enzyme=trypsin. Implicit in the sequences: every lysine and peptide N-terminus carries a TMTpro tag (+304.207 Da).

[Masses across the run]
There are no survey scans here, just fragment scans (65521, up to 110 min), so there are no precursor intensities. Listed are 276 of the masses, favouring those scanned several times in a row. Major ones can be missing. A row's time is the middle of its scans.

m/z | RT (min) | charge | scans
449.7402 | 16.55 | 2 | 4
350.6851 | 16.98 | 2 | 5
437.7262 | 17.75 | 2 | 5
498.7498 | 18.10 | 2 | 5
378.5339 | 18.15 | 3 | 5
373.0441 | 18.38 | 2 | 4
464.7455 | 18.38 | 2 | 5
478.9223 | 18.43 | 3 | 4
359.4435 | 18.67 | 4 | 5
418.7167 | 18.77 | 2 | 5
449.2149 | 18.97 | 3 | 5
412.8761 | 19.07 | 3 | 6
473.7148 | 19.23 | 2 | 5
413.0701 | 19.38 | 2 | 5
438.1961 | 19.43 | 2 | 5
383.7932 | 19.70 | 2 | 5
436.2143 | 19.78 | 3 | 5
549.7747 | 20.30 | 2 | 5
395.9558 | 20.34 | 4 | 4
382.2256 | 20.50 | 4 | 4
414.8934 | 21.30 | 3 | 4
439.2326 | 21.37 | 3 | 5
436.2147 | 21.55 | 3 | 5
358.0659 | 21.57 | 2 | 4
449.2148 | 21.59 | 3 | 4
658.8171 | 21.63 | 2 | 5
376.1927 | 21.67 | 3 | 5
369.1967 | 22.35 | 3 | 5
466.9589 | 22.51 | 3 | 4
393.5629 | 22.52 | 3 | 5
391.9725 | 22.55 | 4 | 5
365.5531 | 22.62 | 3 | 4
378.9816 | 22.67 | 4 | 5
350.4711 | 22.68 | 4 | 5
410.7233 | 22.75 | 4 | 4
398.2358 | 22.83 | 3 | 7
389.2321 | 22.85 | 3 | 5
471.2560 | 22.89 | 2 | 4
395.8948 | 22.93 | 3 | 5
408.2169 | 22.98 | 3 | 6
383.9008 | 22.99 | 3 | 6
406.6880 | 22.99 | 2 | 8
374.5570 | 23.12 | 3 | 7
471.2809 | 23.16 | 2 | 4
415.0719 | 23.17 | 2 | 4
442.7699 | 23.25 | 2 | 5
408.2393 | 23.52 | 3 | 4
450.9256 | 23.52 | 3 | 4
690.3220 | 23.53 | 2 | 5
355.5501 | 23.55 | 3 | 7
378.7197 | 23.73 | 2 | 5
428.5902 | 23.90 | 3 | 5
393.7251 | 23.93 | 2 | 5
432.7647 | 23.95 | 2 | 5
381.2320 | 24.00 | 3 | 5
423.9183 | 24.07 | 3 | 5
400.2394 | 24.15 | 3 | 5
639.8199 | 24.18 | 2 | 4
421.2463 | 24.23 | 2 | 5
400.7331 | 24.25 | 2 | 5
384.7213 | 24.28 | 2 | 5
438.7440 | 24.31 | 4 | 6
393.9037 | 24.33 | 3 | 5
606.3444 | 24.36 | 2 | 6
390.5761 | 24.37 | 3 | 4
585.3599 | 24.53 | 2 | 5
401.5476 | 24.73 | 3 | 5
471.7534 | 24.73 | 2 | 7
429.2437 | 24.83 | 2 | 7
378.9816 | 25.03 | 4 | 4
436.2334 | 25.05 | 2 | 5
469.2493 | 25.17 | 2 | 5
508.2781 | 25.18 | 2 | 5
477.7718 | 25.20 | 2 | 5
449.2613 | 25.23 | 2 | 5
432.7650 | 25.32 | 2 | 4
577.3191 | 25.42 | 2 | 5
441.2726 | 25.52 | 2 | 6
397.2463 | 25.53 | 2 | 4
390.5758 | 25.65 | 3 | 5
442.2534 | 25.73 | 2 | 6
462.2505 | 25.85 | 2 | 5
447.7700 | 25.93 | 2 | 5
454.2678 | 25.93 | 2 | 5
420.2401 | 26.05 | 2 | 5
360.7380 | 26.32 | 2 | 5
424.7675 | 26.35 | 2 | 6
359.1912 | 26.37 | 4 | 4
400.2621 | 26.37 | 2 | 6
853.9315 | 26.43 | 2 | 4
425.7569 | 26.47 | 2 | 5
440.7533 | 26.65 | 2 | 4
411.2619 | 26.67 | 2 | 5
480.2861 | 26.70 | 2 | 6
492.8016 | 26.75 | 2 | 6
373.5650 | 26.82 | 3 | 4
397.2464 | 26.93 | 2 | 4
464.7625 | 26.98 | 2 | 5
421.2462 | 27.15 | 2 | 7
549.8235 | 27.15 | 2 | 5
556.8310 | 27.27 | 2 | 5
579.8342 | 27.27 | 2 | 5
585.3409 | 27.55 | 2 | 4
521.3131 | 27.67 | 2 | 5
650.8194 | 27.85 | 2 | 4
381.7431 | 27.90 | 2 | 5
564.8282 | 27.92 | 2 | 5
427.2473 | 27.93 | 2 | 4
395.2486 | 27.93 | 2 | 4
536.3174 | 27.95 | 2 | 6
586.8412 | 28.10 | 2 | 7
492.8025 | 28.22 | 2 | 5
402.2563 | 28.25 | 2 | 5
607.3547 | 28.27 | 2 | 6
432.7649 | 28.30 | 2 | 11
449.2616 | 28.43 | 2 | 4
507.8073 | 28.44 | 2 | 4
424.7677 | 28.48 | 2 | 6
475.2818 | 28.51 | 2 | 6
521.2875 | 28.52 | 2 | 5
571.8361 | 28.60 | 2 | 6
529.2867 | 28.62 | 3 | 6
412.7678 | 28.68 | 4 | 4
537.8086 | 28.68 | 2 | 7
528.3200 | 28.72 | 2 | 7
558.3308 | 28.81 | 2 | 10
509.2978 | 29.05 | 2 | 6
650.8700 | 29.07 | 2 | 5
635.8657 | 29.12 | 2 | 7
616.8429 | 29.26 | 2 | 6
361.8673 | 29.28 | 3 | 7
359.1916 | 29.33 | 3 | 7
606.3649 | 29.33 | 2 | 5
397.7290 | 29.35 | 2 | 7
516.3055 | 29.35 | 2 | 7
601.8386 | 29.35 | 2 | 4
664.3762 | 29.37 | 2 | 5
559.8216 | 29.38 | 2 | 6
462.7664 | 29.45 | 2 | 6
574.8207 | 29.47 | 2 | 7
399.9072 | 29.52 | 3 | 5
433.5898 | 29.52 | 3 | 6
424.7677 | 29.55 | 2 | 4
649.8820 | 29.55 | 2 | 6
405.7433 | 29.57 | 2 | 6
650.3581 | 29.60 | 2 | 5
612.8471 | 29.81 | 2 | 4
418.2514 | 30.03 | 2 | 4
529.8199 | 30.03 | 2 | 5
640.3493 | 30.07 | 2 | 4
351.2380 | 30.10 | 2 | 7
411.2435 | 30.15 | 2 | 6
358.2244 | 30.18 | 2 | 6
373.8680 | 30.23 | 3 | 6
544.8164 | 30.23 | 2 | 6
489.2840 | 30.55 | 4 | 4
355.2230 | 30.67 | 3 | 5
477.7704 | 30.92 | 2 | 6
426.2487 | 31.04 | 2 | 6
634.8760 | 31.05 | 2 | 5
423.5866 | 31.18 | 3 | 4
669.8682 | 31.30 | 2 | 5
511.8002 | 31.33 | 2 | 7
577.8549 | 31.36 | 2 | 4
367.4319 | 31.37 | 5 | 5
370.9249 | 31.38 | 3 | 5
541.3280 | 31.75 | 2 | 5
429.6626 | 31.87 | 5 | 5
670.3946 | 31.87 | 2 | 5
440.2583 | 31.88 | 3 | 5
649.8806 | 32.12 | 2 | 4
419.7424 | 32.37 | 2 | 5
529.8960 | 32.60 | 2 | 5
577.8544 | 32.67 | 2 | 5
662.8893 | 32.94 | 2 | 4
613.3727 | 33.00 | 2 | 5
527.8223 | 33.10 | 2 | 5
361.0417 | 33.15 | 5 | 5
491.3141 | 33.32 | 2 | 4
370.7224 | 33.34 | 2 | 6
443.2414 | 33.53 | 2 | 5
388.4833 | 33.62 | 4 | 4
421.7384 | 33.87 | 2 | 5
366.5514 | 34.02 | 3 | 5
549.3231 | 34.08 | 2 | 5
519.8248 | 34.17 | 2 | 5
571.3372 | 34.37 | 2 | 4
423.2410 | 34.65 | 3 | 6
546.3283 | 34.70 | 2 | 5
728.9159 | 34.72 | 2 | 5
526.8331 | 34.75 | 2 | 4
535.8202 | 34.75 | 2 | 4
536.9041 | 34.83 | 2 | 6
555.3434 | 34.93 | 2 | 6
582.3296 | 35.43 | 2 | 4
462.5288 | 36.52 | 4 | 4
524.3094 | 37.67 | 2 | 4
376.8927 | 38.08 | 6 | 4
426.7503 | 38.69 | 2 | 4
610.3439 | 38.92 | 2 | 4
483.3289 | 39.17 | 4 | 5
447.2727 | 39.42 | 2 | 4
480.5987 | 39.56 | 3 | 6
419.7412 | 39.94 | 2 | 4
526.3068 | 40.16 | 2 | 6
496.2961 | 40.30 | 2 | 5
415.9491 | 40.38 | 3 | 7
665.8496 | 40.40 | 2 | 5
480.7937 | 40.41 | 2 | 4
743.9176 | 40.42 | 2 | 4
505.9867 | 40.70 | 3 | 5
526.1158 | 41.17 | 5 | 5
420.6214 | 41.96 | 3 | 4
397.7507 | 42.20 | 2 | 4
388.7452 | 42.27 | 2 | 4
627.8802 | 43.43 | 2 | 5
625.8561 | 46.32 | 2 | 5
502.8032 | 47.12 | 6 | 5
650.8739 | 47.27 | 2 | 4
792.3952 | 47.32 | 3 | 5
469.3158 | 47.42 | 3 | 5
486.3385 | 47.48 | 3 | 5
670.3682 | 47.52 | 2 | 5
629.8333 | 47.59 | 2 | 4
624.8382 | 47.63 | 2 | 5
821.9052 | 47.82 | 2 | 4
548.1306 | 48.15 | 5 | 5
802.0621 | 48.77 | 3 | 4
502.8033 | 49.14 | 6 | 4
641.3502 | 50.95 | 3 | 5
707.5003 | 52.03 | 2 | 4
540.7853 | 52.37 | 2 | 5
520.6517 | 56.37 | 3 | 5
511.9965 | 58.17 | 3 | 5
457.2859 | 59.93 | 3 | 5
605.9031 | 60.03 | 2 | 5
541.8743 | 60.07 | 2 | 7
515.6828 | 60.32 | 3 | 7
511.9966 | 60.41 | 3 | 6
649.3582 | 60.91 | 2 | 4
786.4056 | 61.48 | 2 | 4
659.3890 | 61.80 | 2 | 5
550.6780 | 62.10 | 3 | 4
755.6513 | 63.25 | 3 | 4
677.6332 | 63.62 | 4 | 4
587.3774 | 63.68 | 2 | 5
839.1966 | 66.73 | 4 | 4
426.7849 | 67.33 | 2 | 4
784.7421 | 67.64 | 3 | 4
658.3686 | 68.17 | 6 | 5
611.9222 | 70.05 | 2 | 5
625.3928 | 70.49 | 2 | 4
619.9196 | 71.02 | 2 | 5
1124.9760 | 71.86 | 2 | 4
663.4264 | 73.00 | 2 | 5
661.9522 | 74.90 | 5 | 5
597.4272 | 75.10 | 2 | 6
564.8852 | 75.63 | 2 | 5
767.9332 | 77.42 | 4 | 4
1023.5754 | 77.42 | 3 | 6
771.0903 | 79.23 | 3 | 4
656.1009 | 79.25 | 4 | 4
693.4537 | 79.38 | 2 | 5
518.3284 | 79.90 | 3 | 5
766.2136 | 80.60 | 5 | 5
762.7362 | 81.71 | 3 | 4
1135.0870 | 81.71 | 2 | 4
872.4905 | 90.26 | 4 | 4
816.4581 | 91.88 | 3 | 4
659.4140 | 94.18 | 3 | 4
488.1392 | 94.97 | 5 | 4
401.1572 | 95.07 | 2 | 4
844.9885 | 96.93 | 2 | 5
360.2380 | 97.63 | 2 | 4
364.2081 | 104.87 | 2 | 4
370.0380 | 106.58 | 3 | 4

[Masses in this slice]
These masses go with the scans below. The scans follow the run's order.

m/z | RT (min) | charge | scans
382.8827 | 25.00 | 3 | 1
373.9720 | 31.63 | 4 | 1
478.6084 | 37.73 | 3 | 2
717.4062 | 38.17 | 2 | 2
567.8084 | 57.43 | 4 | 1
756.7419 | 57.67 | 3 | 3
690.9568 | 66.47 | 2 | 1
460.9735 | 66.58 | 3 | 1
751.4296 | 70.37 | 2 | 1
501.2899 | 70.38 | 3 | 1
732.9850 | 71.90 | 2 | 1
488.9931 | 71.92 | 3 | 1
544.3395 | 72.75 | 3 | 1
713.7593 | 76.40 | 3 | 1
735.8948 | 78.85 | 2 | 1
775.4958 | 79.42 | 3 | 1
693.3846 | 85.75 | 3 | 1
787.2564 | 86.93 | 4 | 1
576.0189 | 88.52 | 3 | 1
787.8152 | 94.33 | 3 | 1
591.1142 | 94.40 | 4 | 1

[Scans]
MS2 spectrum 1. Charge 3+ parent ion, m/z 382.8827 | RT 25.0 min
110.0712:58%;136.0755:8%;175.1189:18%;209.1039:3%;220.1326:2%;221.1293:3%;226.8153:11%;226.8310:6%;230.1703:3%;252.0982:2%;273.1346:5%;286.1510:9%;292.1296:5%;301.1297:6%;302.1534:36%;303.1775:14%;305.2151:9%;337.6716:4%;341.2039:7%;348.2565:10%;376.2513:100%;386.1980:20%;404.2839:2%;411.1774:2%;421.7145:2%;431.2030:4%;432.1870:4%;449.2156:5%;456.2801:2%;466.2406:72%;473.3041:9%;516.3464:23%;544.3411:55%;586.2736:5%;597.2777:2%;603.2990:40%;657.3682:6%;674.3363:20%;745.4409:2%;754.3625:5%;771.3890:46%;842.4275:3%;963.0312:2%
Suggested sequence: APAHYQR (prob. 0.99)
Interpreted peaks: y1 175.12, y2 303.18, y3 466.24, y4 603.30, y4++ 302.15, y5 674.34, y5++ 337.67, y6 771.39, y6++ 386.20, b1 376.25, b2 473.30, b3 544.34, b4++ 341.20, y2-NH3 286.15, y3-NH3 449.22, y4-NH3 586.27, y6-NH3 754.36, a1 348.26, a3 516.35, internal-AH 209.10, internal-HY-CO 273.13, internal-YQ 292.13, internal-HY 301.13, internal-PAHYQ 597.28, imm(H) 110.07, imm(Y) 136.08, whole tag 305.22

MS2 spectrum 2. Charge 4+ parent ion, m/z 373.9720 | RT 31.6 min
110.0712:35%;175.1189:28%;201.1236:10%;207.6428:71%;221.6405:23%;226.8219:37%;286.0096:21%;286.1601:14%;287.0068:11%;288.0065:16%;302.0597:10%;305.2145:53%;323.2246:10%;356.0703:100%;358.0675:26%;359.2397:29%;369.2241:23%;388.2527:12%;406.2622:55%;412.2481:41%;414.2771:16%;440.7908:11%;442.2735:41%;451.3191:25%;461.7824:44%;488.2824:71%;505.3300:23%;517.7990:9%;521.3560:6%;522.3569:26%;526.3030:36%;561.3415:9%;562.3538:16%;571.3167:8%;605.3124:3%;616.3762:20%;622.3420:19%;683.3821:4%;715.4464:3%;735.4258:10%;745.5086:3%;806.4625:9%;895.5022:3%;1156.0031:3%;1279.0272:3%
Suggested sequence: HEVALNRPPR (prob. 0.99)
Interpreted peaks: y1 175.12, y3 369.22, y7++ 412.25, y8++ 461.78, y9++ 526.30, b1 442.27, b1++ 221.64, b2 571.32, b2++ 286.16, y5-NH3 622.34, y6-NH3 735.43, y7-NH3 806.46, a1 414.28, imm(H) 110.07, whole tag 305.21

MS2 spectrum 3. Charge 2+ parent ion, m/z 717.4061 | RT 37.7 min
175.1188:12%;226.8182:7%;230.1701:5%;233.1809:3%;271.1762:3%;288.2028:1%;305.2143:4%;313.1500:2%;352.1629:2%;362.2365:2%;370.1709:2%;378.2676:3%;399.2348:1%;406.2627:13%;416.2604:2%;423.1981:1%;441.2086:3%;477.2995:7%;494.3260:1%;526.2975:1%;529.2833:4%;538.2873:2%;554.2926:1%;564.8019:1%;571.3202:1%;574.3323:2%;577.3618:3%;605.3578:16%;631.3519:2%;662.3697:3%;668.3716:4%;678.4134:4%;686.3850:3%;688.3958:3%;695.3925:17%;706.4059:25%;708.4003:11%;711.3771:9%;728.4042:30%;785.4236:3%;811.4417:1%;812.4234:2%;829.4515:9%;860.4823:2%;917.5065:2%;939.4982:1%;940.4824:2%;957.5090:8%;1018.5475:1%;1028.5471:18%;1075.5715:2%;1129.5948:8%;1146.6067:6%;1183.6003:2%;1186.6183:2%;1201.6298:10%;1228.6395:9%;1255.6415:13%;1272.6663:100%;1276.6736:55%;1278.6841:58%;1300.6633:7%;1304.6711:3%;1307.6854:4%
Suggested sequence: TAQTPGGTGALR (prob. 0.99)
Interpreted peaks: y1 175.12, y2 288.20, y4 416.26, y6 574.33, y7 631.35, y8 728.40, y9 829.45, y10 957.51, y11 1028.55, b1 406.26, b2 477.30, b3 605.36, b4 706.41, b6 860.48, b7 917.51, b8 1018.55, b9 1075.57, b10 1146.61, y2-NH3 271.18, y4-NH3 399.23, y8-NH3 711.38, y9-H2O 811.44, y9-NH3 812.42, y10-H2O 939.50, y10-NH3 940.48, b4-H2O 688.40, a1 378.27, a3 577.36, a4 678.41, precursor-H2O++ 708.40, internal-TPGG 313.15, internal-PGGTG 370.17, internal-PGGTGA 441.21, whole tag 305.21

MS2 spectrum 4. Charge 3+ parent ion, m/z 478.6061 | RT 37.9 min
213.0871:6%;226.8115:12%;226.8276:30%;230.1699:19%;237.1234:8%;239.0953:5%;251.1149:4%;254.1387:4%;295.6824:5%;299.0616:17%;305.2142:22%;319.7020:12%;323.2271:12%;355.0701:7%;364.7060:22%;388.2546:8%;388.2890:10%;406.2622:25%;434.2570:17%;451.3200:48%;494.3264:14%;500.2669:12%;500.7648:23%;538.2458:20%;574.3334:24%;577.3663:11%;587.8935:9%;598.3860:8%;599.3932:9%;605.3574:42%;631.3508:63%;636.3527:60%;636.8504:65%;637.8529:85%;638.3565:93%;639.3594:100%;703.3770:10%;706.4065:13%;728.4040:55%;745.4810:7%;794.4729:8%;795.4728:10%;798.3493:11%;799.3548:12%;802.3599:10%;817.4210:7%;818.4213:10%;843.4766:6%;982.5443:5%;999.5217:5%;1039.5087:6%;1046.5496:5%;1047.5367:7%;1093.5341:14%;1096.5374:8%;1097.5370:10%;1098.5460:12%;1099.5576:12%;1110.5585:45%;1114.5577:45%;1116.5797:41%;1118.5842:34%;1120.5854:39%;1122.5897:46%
Same neutral mass as scan 3, in a different charge state and at about the same time. Shared peaks include scan 3's b1, b3, b4, y6, y7 and y8.
Suggested sequence: TAQTPGGTGALR (prob. 0.90)
Interpreted peaks: y6 574.33, y7 631.35, y8 728.40, y8++ 364.71, b1 406.26, b3 605.36, b4 706.41, a3 577.37, whole tag 305.21

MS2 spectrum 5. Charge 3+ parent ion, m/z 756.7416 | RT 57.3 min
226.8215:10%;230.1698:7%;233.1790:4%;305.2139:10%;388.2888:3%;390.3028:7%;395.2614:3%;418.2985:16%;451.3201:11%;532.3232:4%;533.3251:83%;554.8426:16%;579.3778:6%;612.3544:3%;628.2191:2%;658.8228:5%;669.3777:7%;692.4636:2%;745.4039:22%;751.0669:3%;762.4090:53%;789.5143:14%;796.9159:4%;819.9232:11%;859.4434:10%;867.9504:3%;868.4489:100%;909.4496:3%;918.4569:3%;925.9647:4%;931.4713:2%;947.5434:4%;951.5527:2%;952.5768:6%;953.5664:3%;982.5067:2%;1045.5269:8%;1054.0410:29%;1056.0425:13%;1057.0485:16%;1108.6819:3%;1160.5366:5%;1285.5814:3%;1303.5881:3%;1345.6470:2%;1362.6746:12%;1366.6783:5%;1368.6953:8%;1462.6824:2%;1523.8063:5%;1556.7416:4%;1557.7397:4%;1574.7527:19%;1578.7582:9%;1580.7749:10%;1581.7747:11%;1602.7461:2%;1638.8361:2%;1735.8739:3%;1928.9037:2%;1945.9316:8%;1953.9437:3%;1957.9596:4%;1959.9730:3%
Suggested sequence: IDPN[Deamidated]GENDRYPLQK (prob. 0.99)
Interpreted peaks: y1 451.32, y2 579.38, y3 692.46, y4 789.51, y4++ 395.26, y5 952.58, y6 1108.68, y6++ 554.84, y7++ 612.35, y8++ 669.38, y10 1523.81, y10++ 762.41, y11 1638.84, y11++ 819.92, y12++ 868.45, y13++ 925.96, b1 418.30, b2 533.33, b4 745.40, b6 931.47, b8 1160.54, b9++ 658.82, b13++ 909.45, y12-H2O++ 859.44, b10-NH3 1462.68, a1 390.30, precursor-NH3+++ 751.07, internal-PN[Deamidated]GEND 628.22, whole tag 305.21

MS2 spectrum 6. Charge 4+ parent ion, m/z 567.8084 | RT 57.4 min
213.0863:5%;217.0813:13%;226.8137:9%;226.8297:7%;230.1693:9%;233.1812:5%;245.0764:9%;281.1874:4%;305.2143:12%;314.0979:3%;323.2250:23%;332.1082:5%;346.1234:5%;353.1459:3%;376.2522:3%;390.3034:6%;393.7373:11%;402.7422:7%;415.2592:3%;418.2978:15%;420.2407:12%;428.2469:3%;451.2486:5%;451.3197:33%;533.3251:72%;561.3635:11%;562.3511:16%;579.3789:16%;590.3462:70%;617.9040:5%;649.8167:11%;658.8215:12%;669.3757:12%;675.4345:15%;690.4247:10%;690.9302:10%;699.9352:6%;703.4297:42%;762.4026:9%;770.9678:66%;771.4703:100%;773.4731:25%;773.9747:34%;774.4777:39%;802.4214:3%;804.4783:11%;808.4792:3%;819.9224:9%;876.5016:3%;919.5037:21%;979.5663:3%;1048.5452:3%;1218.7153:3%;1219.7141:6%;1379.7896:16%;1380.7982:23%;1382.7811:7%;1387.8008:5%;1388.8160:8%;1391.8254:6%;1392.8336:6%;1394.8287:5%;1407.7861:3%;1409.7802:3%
Same neutral mass as scan 5, at another charge and at about the same time. The peaks in common include that scan's b1, b2, b9++, y1, y2, y8++, y10++ and y11++.
Suggested sequence: IDPN[Deamidated]GENDRYPLQK (prob. 0.98)
Interpreted peaks: y1 451.32, y2 579.38, y8++ 669.38, y10++ 762.40, y11++ 819.92, b1 418.30, b2 533.33, b5 802.42, b9++ 658.82, y2-H2O 561.36, y2-NH3 562.35, y3-NH3 675.43, b9-H2O++ 649.82, a1 390.30, whole tag 305.21

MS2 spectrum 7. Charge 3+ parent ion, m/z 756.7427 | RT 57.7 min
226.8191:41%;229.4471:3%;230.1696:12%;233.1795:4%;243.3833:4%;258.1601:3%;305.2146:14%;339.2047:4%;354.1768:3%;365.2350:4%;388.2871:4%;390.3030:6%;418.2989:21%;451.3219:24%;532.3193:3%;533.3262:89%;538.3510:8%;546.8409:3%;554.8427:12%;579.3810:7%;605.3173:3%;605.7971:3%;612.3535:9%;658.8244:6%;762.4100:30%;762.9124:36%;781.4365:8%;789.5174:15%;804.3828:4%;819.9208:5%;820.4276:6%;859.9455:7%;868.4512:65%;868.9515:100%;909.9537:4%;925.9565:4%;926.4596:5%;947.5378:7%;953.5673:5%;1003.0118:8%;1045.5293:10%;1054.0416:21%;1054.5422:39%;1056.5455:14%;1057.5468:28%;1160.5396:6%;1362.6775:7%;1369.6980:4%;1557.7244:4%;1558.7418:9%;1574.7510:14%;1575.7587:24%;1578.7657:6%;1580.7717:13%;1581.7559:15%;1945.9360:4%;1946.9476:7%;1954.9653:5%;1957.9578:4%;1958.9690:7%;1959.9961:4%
The same neutral mass as scan 6, at another charge and at about the same time. Recurring here: that scan's b1, b2, b9++, y1, y2, y10++ and y11++.
Suggested sequence: IDPN[Deamidated]GENDRYPLQK (prob. 0.80) / IDPNGEN[Deamidated]DRYPLQK (prob. 0.20)
Localization is not certain.
Interpreted peaks for the leading candidate: y1 451.32, y2 579.38, y4 789.52, y6++ 554.84, y7++ 612.35, y10++ 762.41, y11++ 819.92, y12++ 868.45, y13++ 925.96, b1 418.30, b2 533.33, b8 1160.54, b9++ 658.82, y12-NH3++ 859.95, b11-H2O 1558.74, a1 390.30, internal-PLQ 339.20, whole tag 305.21, y10++ isotope 762.91, y11++ isotope 820.43, y12++ isotope 868.95, y13++ isotope 926.46

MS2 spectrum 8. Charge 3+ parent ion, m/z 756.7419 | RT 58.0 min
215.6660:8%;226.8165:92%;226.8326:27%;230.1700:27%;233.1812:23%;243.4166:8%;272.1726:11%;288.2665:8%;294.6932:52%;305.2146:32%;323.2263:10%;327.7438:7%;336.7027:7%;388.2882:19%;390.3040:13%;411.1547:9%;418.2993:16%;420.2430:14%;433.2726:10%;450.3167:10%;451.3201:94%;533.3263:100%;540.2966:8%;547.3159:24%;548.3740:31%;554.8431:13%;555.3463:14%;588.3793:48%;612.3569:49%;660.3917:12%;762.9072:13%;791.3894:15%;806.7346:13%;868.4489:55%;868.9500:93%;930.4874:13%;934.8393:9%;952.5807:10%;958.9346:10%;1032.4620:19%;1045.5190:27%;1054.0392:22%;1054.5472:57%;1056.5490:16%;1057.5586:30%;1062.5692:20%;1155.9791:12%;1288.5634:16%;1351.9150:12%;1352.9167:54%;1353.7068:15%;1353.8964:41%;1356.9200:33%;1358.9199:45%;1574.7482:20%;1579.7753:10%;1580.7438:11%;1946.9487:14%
The same neutral mass as scan 6, at another charge. A modification may sit on another residue here, which would move the fragments between the two sites. Recurring here: scan 6's b1, b2 and y1.
Suggested sequence: IDPNGEN[Deamidated]DRYPLQK (prob. 0.99)
Interpreted peaks: y1 451.32, y5 952.58, y6++ 554.84, y7++ 612.36, y10++ 762.91, y12++ 868.45, b1 418.30, b2 533.33, b6 930.49, b7 1045.52, a1 390.30, whole tag 305.21, y6++ isotope 555.35, y12++ isotope 868.95

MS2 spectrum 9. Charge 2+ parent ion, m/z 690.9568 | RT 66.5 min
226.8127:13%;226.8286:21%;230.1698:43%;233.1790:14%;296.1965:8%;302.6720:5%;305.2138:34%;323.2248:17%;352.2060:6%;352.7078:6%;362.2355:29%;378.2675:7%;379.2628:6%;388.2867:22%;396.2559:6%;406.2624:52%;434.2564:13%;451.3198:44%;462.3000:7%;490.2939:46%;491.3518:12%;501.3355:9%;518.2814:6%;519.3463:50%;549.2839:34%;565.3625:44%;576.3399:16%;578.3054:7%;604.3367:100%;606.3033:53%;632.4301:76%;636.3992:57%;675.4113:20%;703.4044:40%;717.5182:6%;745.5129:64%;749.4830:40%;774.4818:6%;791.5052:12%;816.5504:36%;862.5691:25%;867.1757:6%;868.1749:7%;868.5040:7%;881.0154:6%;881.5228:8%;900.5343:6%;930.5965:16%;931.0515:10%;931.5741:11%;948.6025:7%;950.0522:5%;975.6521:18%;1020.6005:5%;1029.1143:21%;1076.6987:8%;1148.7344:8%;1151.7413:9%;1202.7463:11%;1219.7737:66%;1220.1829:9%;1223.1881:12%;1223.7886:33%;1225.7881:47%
Suggested sequence: TILLANK (prob. 0.99)
Interpreted peaks: y1 451.32, y2 565.36, y3 636.40, y4 749.48, y5 862.57, y6 975.65, b1 406.26, b2 519.35, b3 632.43, b4 745.51, b5 816.55, b6 930.60, b2-H2O 501.34, a1 378.27, a2 491.35, a4 717.52, whole tag 305.21

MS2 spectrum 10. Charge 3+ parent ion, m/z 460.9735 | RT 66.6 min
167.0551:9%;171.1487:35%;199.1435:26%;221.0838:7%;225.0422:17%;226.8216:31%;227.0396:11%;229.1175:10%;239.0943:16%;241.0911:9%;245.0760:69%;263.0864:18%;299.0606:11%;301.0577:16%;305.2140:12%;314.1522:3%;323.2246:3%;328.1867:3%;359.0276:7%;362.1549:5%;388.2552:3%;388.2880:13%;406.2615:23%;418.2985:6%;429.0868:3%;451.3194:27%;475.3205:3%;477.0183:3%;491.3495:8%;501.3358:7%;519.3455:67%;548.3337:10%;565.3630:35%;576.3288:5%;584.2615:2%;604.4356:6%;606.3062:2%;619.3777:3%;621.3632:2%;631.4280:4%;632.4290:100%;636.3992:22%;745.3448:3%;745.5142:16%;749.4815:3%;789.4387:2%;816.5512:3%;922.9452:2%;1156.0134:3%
The same neutral mass as scan 9, at another charge and at about the same time. The peaks in common include scan 9's b2, b3, b4, b5, y1, y2, y3 and y4.
Suggested sequence: TILLANK (prob. 0.99)
Interpreted peaks: y1 451.32, y2 565.36, y3 636.40, y4 749.48, b1 406.26, b2 519.35, b3 632.43, b4 745.51, b5 816.55, y2-NH3 548.33, y3-NH3 619.38, b2-H2O 501.34, a2 491.35, a3 604.44, whole tag 305.21

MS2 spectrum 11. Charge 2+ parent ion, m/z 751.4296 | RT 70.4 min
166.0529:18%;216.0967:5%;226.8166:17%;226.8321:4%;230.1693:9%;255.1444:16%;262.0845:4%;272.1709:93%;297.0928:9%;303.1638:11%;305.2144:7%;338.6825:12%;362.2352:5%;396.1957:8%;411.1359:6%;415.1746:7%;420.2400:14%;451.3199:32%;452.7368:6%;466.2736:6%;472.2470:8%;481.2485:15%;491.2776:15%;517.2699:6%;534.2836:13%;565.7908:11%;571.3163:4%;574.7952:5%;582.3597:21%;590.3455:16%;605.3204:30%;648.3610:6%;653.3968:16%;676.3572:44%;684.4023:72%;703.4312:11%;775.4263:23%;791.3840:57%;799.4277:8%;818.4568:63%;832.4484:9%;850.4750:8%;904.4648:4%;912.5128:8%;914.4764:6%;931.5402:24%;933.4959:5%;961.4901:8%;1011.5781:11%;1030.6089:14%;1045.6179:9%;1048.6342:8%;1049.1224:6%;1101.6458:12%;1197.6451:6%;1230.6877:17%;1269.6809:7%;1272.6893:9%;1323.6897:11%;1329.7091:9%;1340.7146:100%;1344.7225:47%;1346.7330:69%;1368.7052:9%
Suggested sequence: GEVLDIVAEPR (prob. 0.99)
Interpreted peaks: y2 272.17, y4 472.25, y5 571.32, y6 684.40, y7 799.43, y8 912.51, y9 1011.58, b1 362.24, b2 491.28, b3 590.35, b4 703.43, b5 818.46, b6 931.54, b7 1030.61, b8 1101.65, b9 1230.69, y2-NH3 255.14, whole tag 305.21
Probable second peptide in the scan: NDAADLGAAGGMGGMGGMGGMM[Oxidation]/3 at m/z 750.32, with y1 166.05, y2 297.09, y4 411.14, b2 534.28, b3 605.32, b4 676.36, b5 791.38, b6 904.46, b7 961.49

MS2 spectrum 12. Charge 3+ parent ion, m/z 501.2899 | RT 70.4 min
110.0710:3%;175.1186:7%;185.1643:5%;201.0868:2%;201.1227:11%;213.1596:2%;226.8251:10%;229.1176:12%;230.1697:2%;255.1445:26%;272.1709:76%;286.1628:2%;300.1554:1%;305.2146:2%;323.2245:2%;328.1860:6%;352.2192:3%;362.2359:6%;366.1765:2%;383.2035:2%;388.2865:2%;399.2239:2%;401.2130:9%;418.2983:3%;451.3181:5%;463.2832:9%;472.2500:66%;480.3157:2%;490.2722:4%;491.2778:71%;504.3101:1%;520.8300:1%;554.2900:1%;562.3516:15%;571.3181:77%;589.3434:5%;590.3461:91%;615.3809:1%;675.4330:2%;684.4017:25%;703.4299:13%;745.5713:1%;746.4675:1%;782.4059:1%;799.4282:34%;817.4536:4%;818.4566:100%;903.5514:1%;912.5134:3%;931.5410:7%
Same neutral mass as scan 11, in a different charge state and at about the same time. Shared peaks include scan 11's b5, b6, y2, y4, y5, y6, y7 and y8.
Suggested sequence: GEVLDIVAEPR (prob. 0.99)
Interpreted peaks: y1 175.12, y2 272.17, y3 401.21, y4 472.25, y5 571.32, y5++ 286.16, y6 684.40, y7 799.43, y8 912.51, b1 362.24, b2 491.28, b3 590.35, b4 703.43, b5 818.46, b6 931.54, y2-NH3 255.14, y3-H2O 383.20, y5-NH3 554.29, y7-NH3 782.41, a2 463.28, a3 562.35, a4 675.43, a6 903.55, internal-VL-CO 185.16, internal-AE 201.09, internal-EV-CO 201.12, internal-VL 213.16, internal-EV 229.12, internal-VAE 300.16, internal-VLD 328.19, internal-DIVA 399.22, whole tag 305.21

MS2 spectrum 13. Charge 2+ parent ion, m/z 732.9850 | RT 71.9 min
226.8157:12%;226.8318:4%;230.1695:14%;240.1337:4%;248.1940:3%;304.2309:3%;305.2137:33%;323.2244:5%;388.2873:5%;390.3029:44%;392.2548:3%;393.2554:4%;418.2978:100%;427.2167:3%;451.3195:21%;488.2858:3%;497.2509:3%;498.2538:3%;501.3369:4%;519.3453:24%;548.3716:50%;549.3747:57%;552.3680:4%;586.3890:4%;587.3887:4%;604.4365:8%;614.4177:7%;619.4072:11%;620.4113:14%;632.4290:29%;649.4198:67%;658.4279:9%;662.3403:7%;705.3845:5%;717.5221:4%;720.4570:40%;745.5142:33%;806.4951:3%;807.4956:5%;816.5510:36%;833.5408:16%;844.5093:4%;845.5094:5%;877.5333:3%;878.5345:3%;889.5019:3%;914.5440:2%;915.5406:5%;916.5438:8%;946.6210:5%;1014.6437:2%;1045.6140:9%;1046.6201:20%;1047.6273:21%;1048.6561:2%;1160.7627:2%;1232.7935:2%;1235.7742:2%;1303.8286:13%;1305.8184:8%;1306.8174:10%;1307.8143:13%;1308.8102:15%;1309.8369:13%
Suggested sequence: ITIIAPTK (prob. 0.99)
Interpreted peaks: y1 451.32, y2 552.37, y3 649.42, y4 720.46, y5 833.54, y6 946.62, b1 418.30, b2 519.35, b3 632.43, b4 745.51, b5 816.55, b7 1014.64, b2-H2O 501.34, b3-H2O 614.42, a1 390.30, a3 604.44, a4 717.52, whole tag 305.21

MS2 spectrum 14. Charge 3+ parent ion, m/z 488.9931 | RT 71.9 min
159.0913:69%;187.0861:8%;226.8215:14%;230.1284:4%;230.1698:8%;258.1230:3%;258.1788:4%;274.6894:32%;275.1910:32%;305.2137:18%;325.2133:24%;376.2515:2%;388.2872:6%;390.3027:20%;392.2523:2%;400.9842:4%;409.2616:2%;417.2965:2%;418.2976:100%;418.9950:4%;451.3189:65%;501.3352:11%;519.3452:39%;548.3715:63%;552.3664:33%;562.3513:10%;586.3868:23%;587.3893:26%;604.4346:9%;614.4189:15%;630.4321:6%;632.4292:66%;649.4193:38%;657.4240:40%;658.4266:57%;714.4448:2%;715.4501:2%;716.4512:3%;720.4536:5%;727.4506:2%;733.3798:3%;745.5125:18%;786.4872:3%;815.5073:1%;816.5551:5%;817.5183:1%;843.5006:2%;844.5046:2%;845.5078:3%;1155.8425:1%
The same neutral mass as scan 13, at another charge and at about the same time. Recurring here: scan 13's b2, b3, b4, b5, y1, y2, y3 and y4.
Suggested sequence: ITIIAPTK (prob. 0.99)
Interpreted peaks: y1 451.32, y2 552.37, y3 649.42, y3++ 325.21, y4 720.45, b1 418.30, b2 519.35, b3 632.43, b4 745.51, b5 816.56, b2-H2O 501.34, b3-H2O 614.42, a1 390.30, a3 604.43, whole tag 305.21

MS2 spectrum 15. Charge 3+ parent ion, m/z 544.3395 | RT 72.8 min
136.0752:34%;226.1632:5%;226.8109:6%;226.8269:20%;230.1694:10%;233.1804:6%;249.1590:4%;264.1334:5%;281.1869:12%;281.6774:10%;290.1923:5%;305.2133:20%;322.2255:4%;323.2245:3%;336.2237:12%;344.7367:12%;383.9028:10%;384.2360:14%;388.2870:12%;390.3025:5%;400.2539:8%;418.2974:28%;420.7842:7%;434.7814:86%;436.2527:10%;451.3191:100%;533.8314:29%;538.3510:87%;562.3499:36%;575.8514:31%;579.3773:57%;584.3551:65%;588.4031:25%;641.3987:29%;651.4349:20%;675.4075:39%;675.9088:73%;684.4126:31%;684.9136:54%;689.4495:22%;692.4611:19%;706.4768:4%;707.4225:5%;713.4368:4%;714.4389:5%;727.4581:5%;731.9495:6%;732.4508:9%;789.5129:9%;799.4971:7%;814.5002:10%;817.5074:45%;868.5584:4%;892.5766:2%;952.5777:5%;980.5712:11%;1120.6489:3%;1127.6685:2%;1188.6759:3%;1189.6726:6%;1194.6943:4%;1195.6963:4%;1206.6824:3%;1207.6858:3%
Suggested sequence: LLGTQYISK (prob. 0.99)
Interpreted peaks: y1 451.32, y1++ 226.16, y2 538.35, y3 651.43, y4 814.50, b1 418.30, b3 588.40, b4 689.45, b5 817.51, b6 980.57, y8-H2O 1195.70, b5-H2O 799.50, a1 390.30, a5 789.51, a6 952.58, imm(Y) 136.08, whole tag 305.21

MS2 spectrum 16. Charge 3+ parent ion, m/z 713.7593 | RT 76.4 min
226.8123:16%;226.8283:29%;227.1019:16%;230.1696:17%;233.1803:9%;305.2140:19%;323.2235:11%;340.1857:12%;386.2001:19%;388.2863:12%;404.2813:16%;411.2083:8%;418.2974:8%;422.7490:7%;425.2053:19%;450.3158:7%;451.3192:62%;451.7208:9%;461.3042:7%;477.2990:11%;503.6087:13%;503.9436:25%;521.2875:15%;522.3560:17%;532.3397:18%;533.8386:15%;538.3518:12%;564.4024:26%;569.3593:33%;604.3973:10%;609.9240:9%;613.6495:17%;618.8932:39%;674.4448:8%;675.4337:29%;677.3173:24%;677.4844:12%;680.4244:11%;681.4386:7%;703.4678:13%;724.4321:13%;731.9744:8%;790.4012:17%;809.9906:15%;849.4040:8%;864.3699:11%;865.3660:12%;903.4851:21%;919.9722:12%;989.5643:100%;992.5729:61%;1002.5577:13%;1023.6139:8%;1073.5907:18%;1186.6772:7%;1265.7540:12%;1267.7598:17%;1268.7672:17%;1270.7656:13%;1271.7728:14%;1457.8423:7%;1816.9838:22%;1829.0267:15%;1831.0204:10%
Suggested sequence: TDKIAVLLGGTSAER (prob. 0.99)
Interpreted peaks: y7 677.32, y8 790.40, y9 903.49, y10 1002.56, y11 1073.59, y12 1186.68, y13++ 809.99, b2 521.29, b3++ 477.30, b4++ 533.84, b5++ 569.36, b6++ 618.89, b7++ 675.43, b8++ 731.97, whole tag 305.21

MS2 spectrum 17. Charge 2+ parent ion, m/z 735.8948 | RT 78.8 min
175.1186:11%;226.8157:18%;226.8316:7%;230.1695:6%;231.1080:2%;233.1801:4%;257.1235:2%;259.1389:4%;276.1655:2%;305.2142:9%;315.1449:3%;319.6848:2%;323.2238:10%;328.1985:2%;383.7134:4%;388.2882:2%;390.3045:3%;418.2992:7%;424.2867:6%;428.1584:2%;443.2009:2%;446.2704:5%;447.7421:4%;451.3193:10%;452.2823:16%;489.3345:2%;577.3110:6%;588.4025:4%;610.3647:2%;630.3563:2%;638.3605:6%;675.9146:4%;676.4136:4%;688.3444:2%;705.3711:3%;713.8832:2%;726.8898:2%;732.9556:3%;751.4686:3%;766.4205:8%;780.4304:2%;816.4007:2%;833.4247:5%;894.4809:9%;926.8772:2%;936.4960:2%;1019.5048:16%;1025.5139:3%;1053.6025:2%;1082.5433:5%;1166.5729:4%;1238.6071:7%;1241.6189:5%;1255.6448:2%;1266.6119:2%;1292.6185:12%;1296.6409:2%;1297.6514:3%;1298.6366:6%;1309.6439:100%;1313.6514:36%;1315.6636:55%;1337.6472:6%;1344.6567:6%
Suggested sequence: FWQQMGLTR (prob. 0.99)
Interpreted peaks: y1 175.12, y2 276.17, y4 446.27, y5 577.31, y6 705.37, y7 833.42, y8 1019.50, b1 452.28, b2 638.36, b3 766.42, b4 894.48, b5 1025.51, b6 1082.54, y2-NH3 259.14, y6-NH3 688.34, y7-NH3 816.40, a1 424.29, a2 610.36, precursor-H2O++ 726.89, internal-WQQ 443.20, whole tag 305.21

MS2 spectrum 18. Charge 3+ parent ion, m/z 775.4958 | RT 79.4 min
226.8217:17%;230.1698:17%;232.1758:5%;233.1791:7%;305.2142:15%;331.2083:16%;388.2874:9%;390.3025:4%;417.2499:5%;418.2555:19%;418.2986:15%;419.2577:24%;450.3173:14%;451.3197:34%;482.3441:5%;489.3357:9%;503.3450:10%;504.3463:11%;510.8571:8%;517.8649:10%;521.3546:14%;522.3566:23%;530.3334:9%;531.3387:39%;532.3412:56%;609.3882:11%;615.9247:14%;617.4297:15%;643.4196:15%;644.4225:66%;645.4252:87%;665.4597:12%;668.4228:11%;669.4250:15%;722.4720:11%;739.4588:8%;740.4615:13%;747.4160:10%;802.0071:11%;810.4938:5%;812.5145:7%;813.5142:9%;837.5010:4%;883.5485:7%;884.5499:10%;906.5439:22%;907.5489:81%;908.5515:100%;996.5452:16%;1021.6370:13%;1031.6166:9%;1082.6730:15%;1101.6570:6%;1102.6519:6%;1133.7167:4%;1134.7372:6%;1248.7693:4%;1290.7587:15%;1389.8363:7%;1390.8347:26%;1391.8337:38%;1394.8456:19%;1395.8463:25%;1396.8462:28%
Suggested sequence: IAIKPSGVLDLSAK (prob. 0.90)
Interpreted peaks: y1 451.32, y2 522.36, y3 609.39, y4 722.47, y5 837.50, y5++ 419.26, y10 1290.76, b1 418.30, b2 489.34, b4++ 517.86, b10++ 802.01, y2-H2O 504.35, a1 390.30, whole tag 305.21

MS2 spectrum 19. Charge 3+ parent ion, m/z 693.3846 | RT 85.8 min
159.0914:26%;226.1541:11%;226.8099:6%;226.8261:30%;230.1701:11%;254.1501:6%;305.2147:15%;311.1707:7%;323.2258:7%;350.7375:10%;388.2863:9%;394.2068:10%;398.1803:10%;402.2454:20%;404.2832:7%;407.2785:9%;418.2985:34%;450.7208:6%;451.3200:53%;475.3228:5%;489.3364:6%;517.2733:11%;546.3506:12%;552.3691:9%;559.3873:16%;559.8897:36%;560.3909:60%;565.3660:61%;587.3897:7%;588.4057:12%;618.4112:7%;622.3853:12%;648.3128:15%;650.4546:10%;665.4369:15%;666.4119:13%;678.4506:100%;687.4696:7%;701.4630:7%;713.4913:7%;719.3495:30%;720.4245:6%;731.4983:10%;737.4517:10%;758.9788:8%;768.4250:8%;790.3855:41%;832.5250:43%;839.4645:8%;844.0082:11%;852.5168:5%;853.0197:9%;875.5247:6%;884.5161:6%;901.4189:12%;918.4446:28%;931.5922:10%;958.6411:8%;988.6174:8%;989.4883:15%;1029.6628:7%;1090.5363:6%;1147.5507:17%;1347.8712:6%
Suggested sequence: LFLPGVGTAQAAMDQVR (prob. 0.99)
Interpreted peaks: y3 402.25, y4 517.27, y5 648.31, y6 719.35, y7 790.39, y8 918.44, y9 989.49, y10 1090.54, y11 1147.55, b1 418.30, b2 565.37, b3 678.45, b5 832.53, b6 931.59, b7 988.62, y8-NH3 901.42, y8-H2O++ 450.72, a3 650.45, internal-PGV 254.15, internal-PGVG 311.17, whole tag 305.21

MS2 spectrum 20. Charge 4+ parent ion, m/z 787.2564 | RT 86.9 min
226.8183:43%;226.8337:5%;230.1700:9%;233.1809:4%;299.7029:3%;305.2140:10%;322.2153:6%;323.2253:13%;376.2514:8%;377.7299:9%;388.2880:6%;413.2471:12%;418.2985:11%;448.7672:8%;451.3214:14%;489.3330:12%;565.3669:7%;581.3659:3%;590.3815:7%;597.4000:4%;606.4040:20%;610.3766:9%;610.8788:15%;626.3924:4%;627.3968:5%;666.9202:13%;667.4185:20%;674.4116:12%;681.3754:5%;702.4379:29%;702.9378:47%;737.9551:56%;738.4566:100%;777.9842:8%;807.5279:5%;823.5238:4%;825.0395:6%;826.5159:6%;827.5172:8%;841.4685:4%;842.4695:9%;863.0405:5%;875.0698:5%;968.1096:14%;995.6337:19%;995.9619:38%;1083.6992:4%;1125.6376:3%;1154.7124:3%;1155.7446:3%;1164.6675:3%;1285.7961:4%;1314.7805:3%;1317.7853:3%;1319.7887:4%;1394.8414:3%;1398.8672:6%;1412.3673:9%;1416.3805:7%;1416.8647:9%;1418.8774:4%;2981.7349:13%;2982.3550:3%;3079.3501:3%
Suggested sequence: LFLTKPLGIGVLTTAEKK (prob. 0.99)
Interpreted peaks: y1 451.32, y4 1083.70, y6 1285.80, y9++ 777.98, y11++ 863.04, y13++ 968.11, y15+++ 823.52, b1 418.30, b2 565.37, b5++ 606.40, b10++ 825.04, y3-NH3 995.63, b5-H2O++ 597.40, whole tag 305.21

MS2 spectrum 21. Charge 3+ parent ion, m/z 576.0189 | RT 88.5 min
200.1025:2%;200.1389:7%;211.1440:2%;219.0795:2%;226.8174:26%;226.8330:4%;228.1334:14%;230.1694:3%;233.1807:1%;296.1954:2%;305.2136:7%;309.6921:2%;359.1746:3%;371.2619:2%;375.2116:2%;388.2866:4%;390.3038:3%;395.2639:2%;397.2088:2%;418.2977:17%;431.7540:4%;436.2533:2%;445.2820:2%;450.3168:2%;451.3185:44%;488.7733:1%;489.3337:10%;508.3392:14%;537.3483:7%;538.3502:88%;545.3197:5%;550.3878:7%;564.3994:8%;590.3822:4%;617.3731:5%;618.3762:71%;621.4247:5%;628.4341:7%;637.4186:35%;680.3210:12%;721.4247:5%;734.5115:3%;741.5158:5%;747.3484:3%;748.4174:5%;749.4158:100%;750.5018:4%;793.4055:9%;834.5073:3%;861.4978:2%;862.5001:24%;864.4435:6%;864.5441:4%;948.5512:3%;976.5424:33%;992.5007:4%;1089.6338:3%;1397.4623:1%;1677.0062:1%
Suggested sequence: LAEMINLVSK (prob. 0.99)
Interpreted peaks: y1 451.32, y2 538.35, y3 637.42, y4 750.50, y5 864.54, b1 418.30, b2 489.33, b3 618.38, b4 749.42, b5 862.50, b6 976.54, b7 1089.63, a1 390.30, a3 590.38, a4 721.42, a5 834.51, a6 948.55, internal-IN-CO 200.14, internal-IN 228.13, internal-MIN 359.17, whole tag 305.21

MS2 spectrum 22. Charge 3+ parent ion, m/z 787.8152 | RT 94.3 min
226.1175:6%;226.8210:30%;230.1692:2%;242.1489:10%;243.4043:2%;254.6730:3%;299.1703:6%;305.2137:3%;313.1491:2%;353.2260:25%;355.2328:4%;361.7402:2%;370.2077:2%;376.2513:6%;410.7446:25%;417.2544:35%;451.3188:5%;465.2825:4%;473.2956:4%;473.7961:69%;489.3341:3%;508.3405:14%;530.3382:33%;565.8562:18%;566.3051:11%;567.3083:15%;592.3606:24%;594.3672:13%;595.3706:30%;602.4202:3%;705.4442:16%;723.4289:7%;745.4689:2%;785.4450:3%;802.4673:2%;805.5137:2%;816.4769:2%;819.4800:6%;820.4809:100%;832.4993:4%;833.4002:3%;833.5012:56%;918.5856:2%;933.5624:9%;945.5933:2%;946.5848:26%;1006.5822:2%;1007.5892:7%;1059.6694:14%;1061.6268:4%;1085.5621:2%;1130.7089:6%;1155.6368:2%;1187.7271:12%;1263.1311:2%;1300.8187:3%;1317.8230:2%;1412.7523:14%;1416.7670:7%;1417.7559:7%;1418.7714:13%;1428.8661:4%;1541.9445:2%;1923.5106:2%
Suggested sequence: SSLLQILAGLQIPQSGK (prob. 0.99)
Interpreted peaks: y1 451.32, y2 508.34, y2++ 254.67, y3 595.37, y4 723.43, y5 820.48, y5++ 410.74, y6 933.56, y7 1061.63, b3 592.36, b4 705.44, b5 833.50, b6 946.58, b7 1059.67, b8 1130.71, b9 1187.73, b10 1300.82, b11 1428.87, b12 1541.94, y5-H2O 802.47, b5-NH3 816.48, a6 918.59, internal-PQ 226.12, internal-LQ 242.15, internal-GLQ 299.17, internal-PQS 313.15, internal-LLQ 355.23, internal-AGLQ 370.21, whole tag 305.21

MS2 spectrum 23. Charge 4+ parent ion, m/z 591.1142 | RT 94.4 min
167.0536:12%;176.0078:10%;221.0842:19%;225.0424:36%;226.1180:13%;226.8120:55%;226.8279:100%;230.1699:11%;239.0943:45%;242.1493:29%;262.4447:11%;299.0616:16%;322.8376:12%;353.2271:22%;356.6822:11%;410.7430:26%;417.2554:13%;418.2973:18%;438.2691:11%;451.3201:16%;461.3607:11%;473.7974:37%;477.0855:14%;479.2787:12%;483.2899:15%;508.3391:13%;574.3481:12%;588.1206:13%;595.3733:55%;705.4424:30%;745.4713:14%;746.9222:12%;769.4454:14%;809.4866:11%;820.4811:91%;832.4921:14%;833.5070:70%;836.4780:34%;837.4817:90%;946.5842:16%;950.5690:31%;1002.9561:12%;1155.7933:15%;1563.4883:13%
Same neutral mass as scan 22, at another charge and at about the same time. Shared peaks include scan 22's b4, b5, b6, y1, y2, y3, y5 and y5++.
Suggested sequence: SSLLQILAGLQIPQSGK (prob. 0.99)
Interpreted peaks: y1 451.32, y2 508.34, y3 595.37, y5 820.48, y5++ 410.74, b2 479.28, b4 705.44, b5 833.51, b6 946.58, b3-H2O 574.35, internal-LAG 242.15

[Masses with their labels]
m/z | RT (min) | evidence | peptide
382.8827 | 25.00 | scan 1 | APAHYQR
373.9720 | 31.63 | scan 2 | HEVALNRPPR
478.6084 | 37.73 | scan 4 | TAQTPGGTGALR
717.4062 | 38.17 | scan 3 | TAQTPGGTGALR
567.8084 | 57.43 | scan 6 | IDPN[Deamidated]GENDRYPLQK
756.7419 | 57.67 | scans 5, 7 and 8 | IDPN[Deamidated]GENDRYPLQK
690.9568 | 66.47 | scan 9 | TILLANK
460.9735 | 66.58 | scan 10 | TILLANK
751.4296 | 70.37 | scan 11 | GEVLDIVAEPR
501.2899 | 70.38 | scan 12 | GEVLDIVAEPR
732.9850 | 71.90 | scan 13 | ITIIAPTK
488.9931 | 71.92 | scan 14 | ITIIAPTK
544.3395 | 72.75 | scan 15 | LLGTQYISK
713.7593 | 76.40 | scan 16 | TDKIAVLLGGTSAER
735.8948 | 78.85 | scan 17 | FWQQMGLTR
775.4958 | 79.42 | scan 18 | IAIKPSGVLDLSAK
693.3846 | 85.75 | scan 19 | LFLPGVGTAQAAMDQVR
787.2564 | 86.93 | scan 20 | LFLTKPLGIGVLTTAEKK
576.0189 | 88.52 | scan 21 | LAEMINLVSK
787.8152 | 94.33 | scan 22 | SSLLQILAGLQIPQSGK
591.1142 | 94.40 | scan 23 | SSLLQILAGLQIPQSGK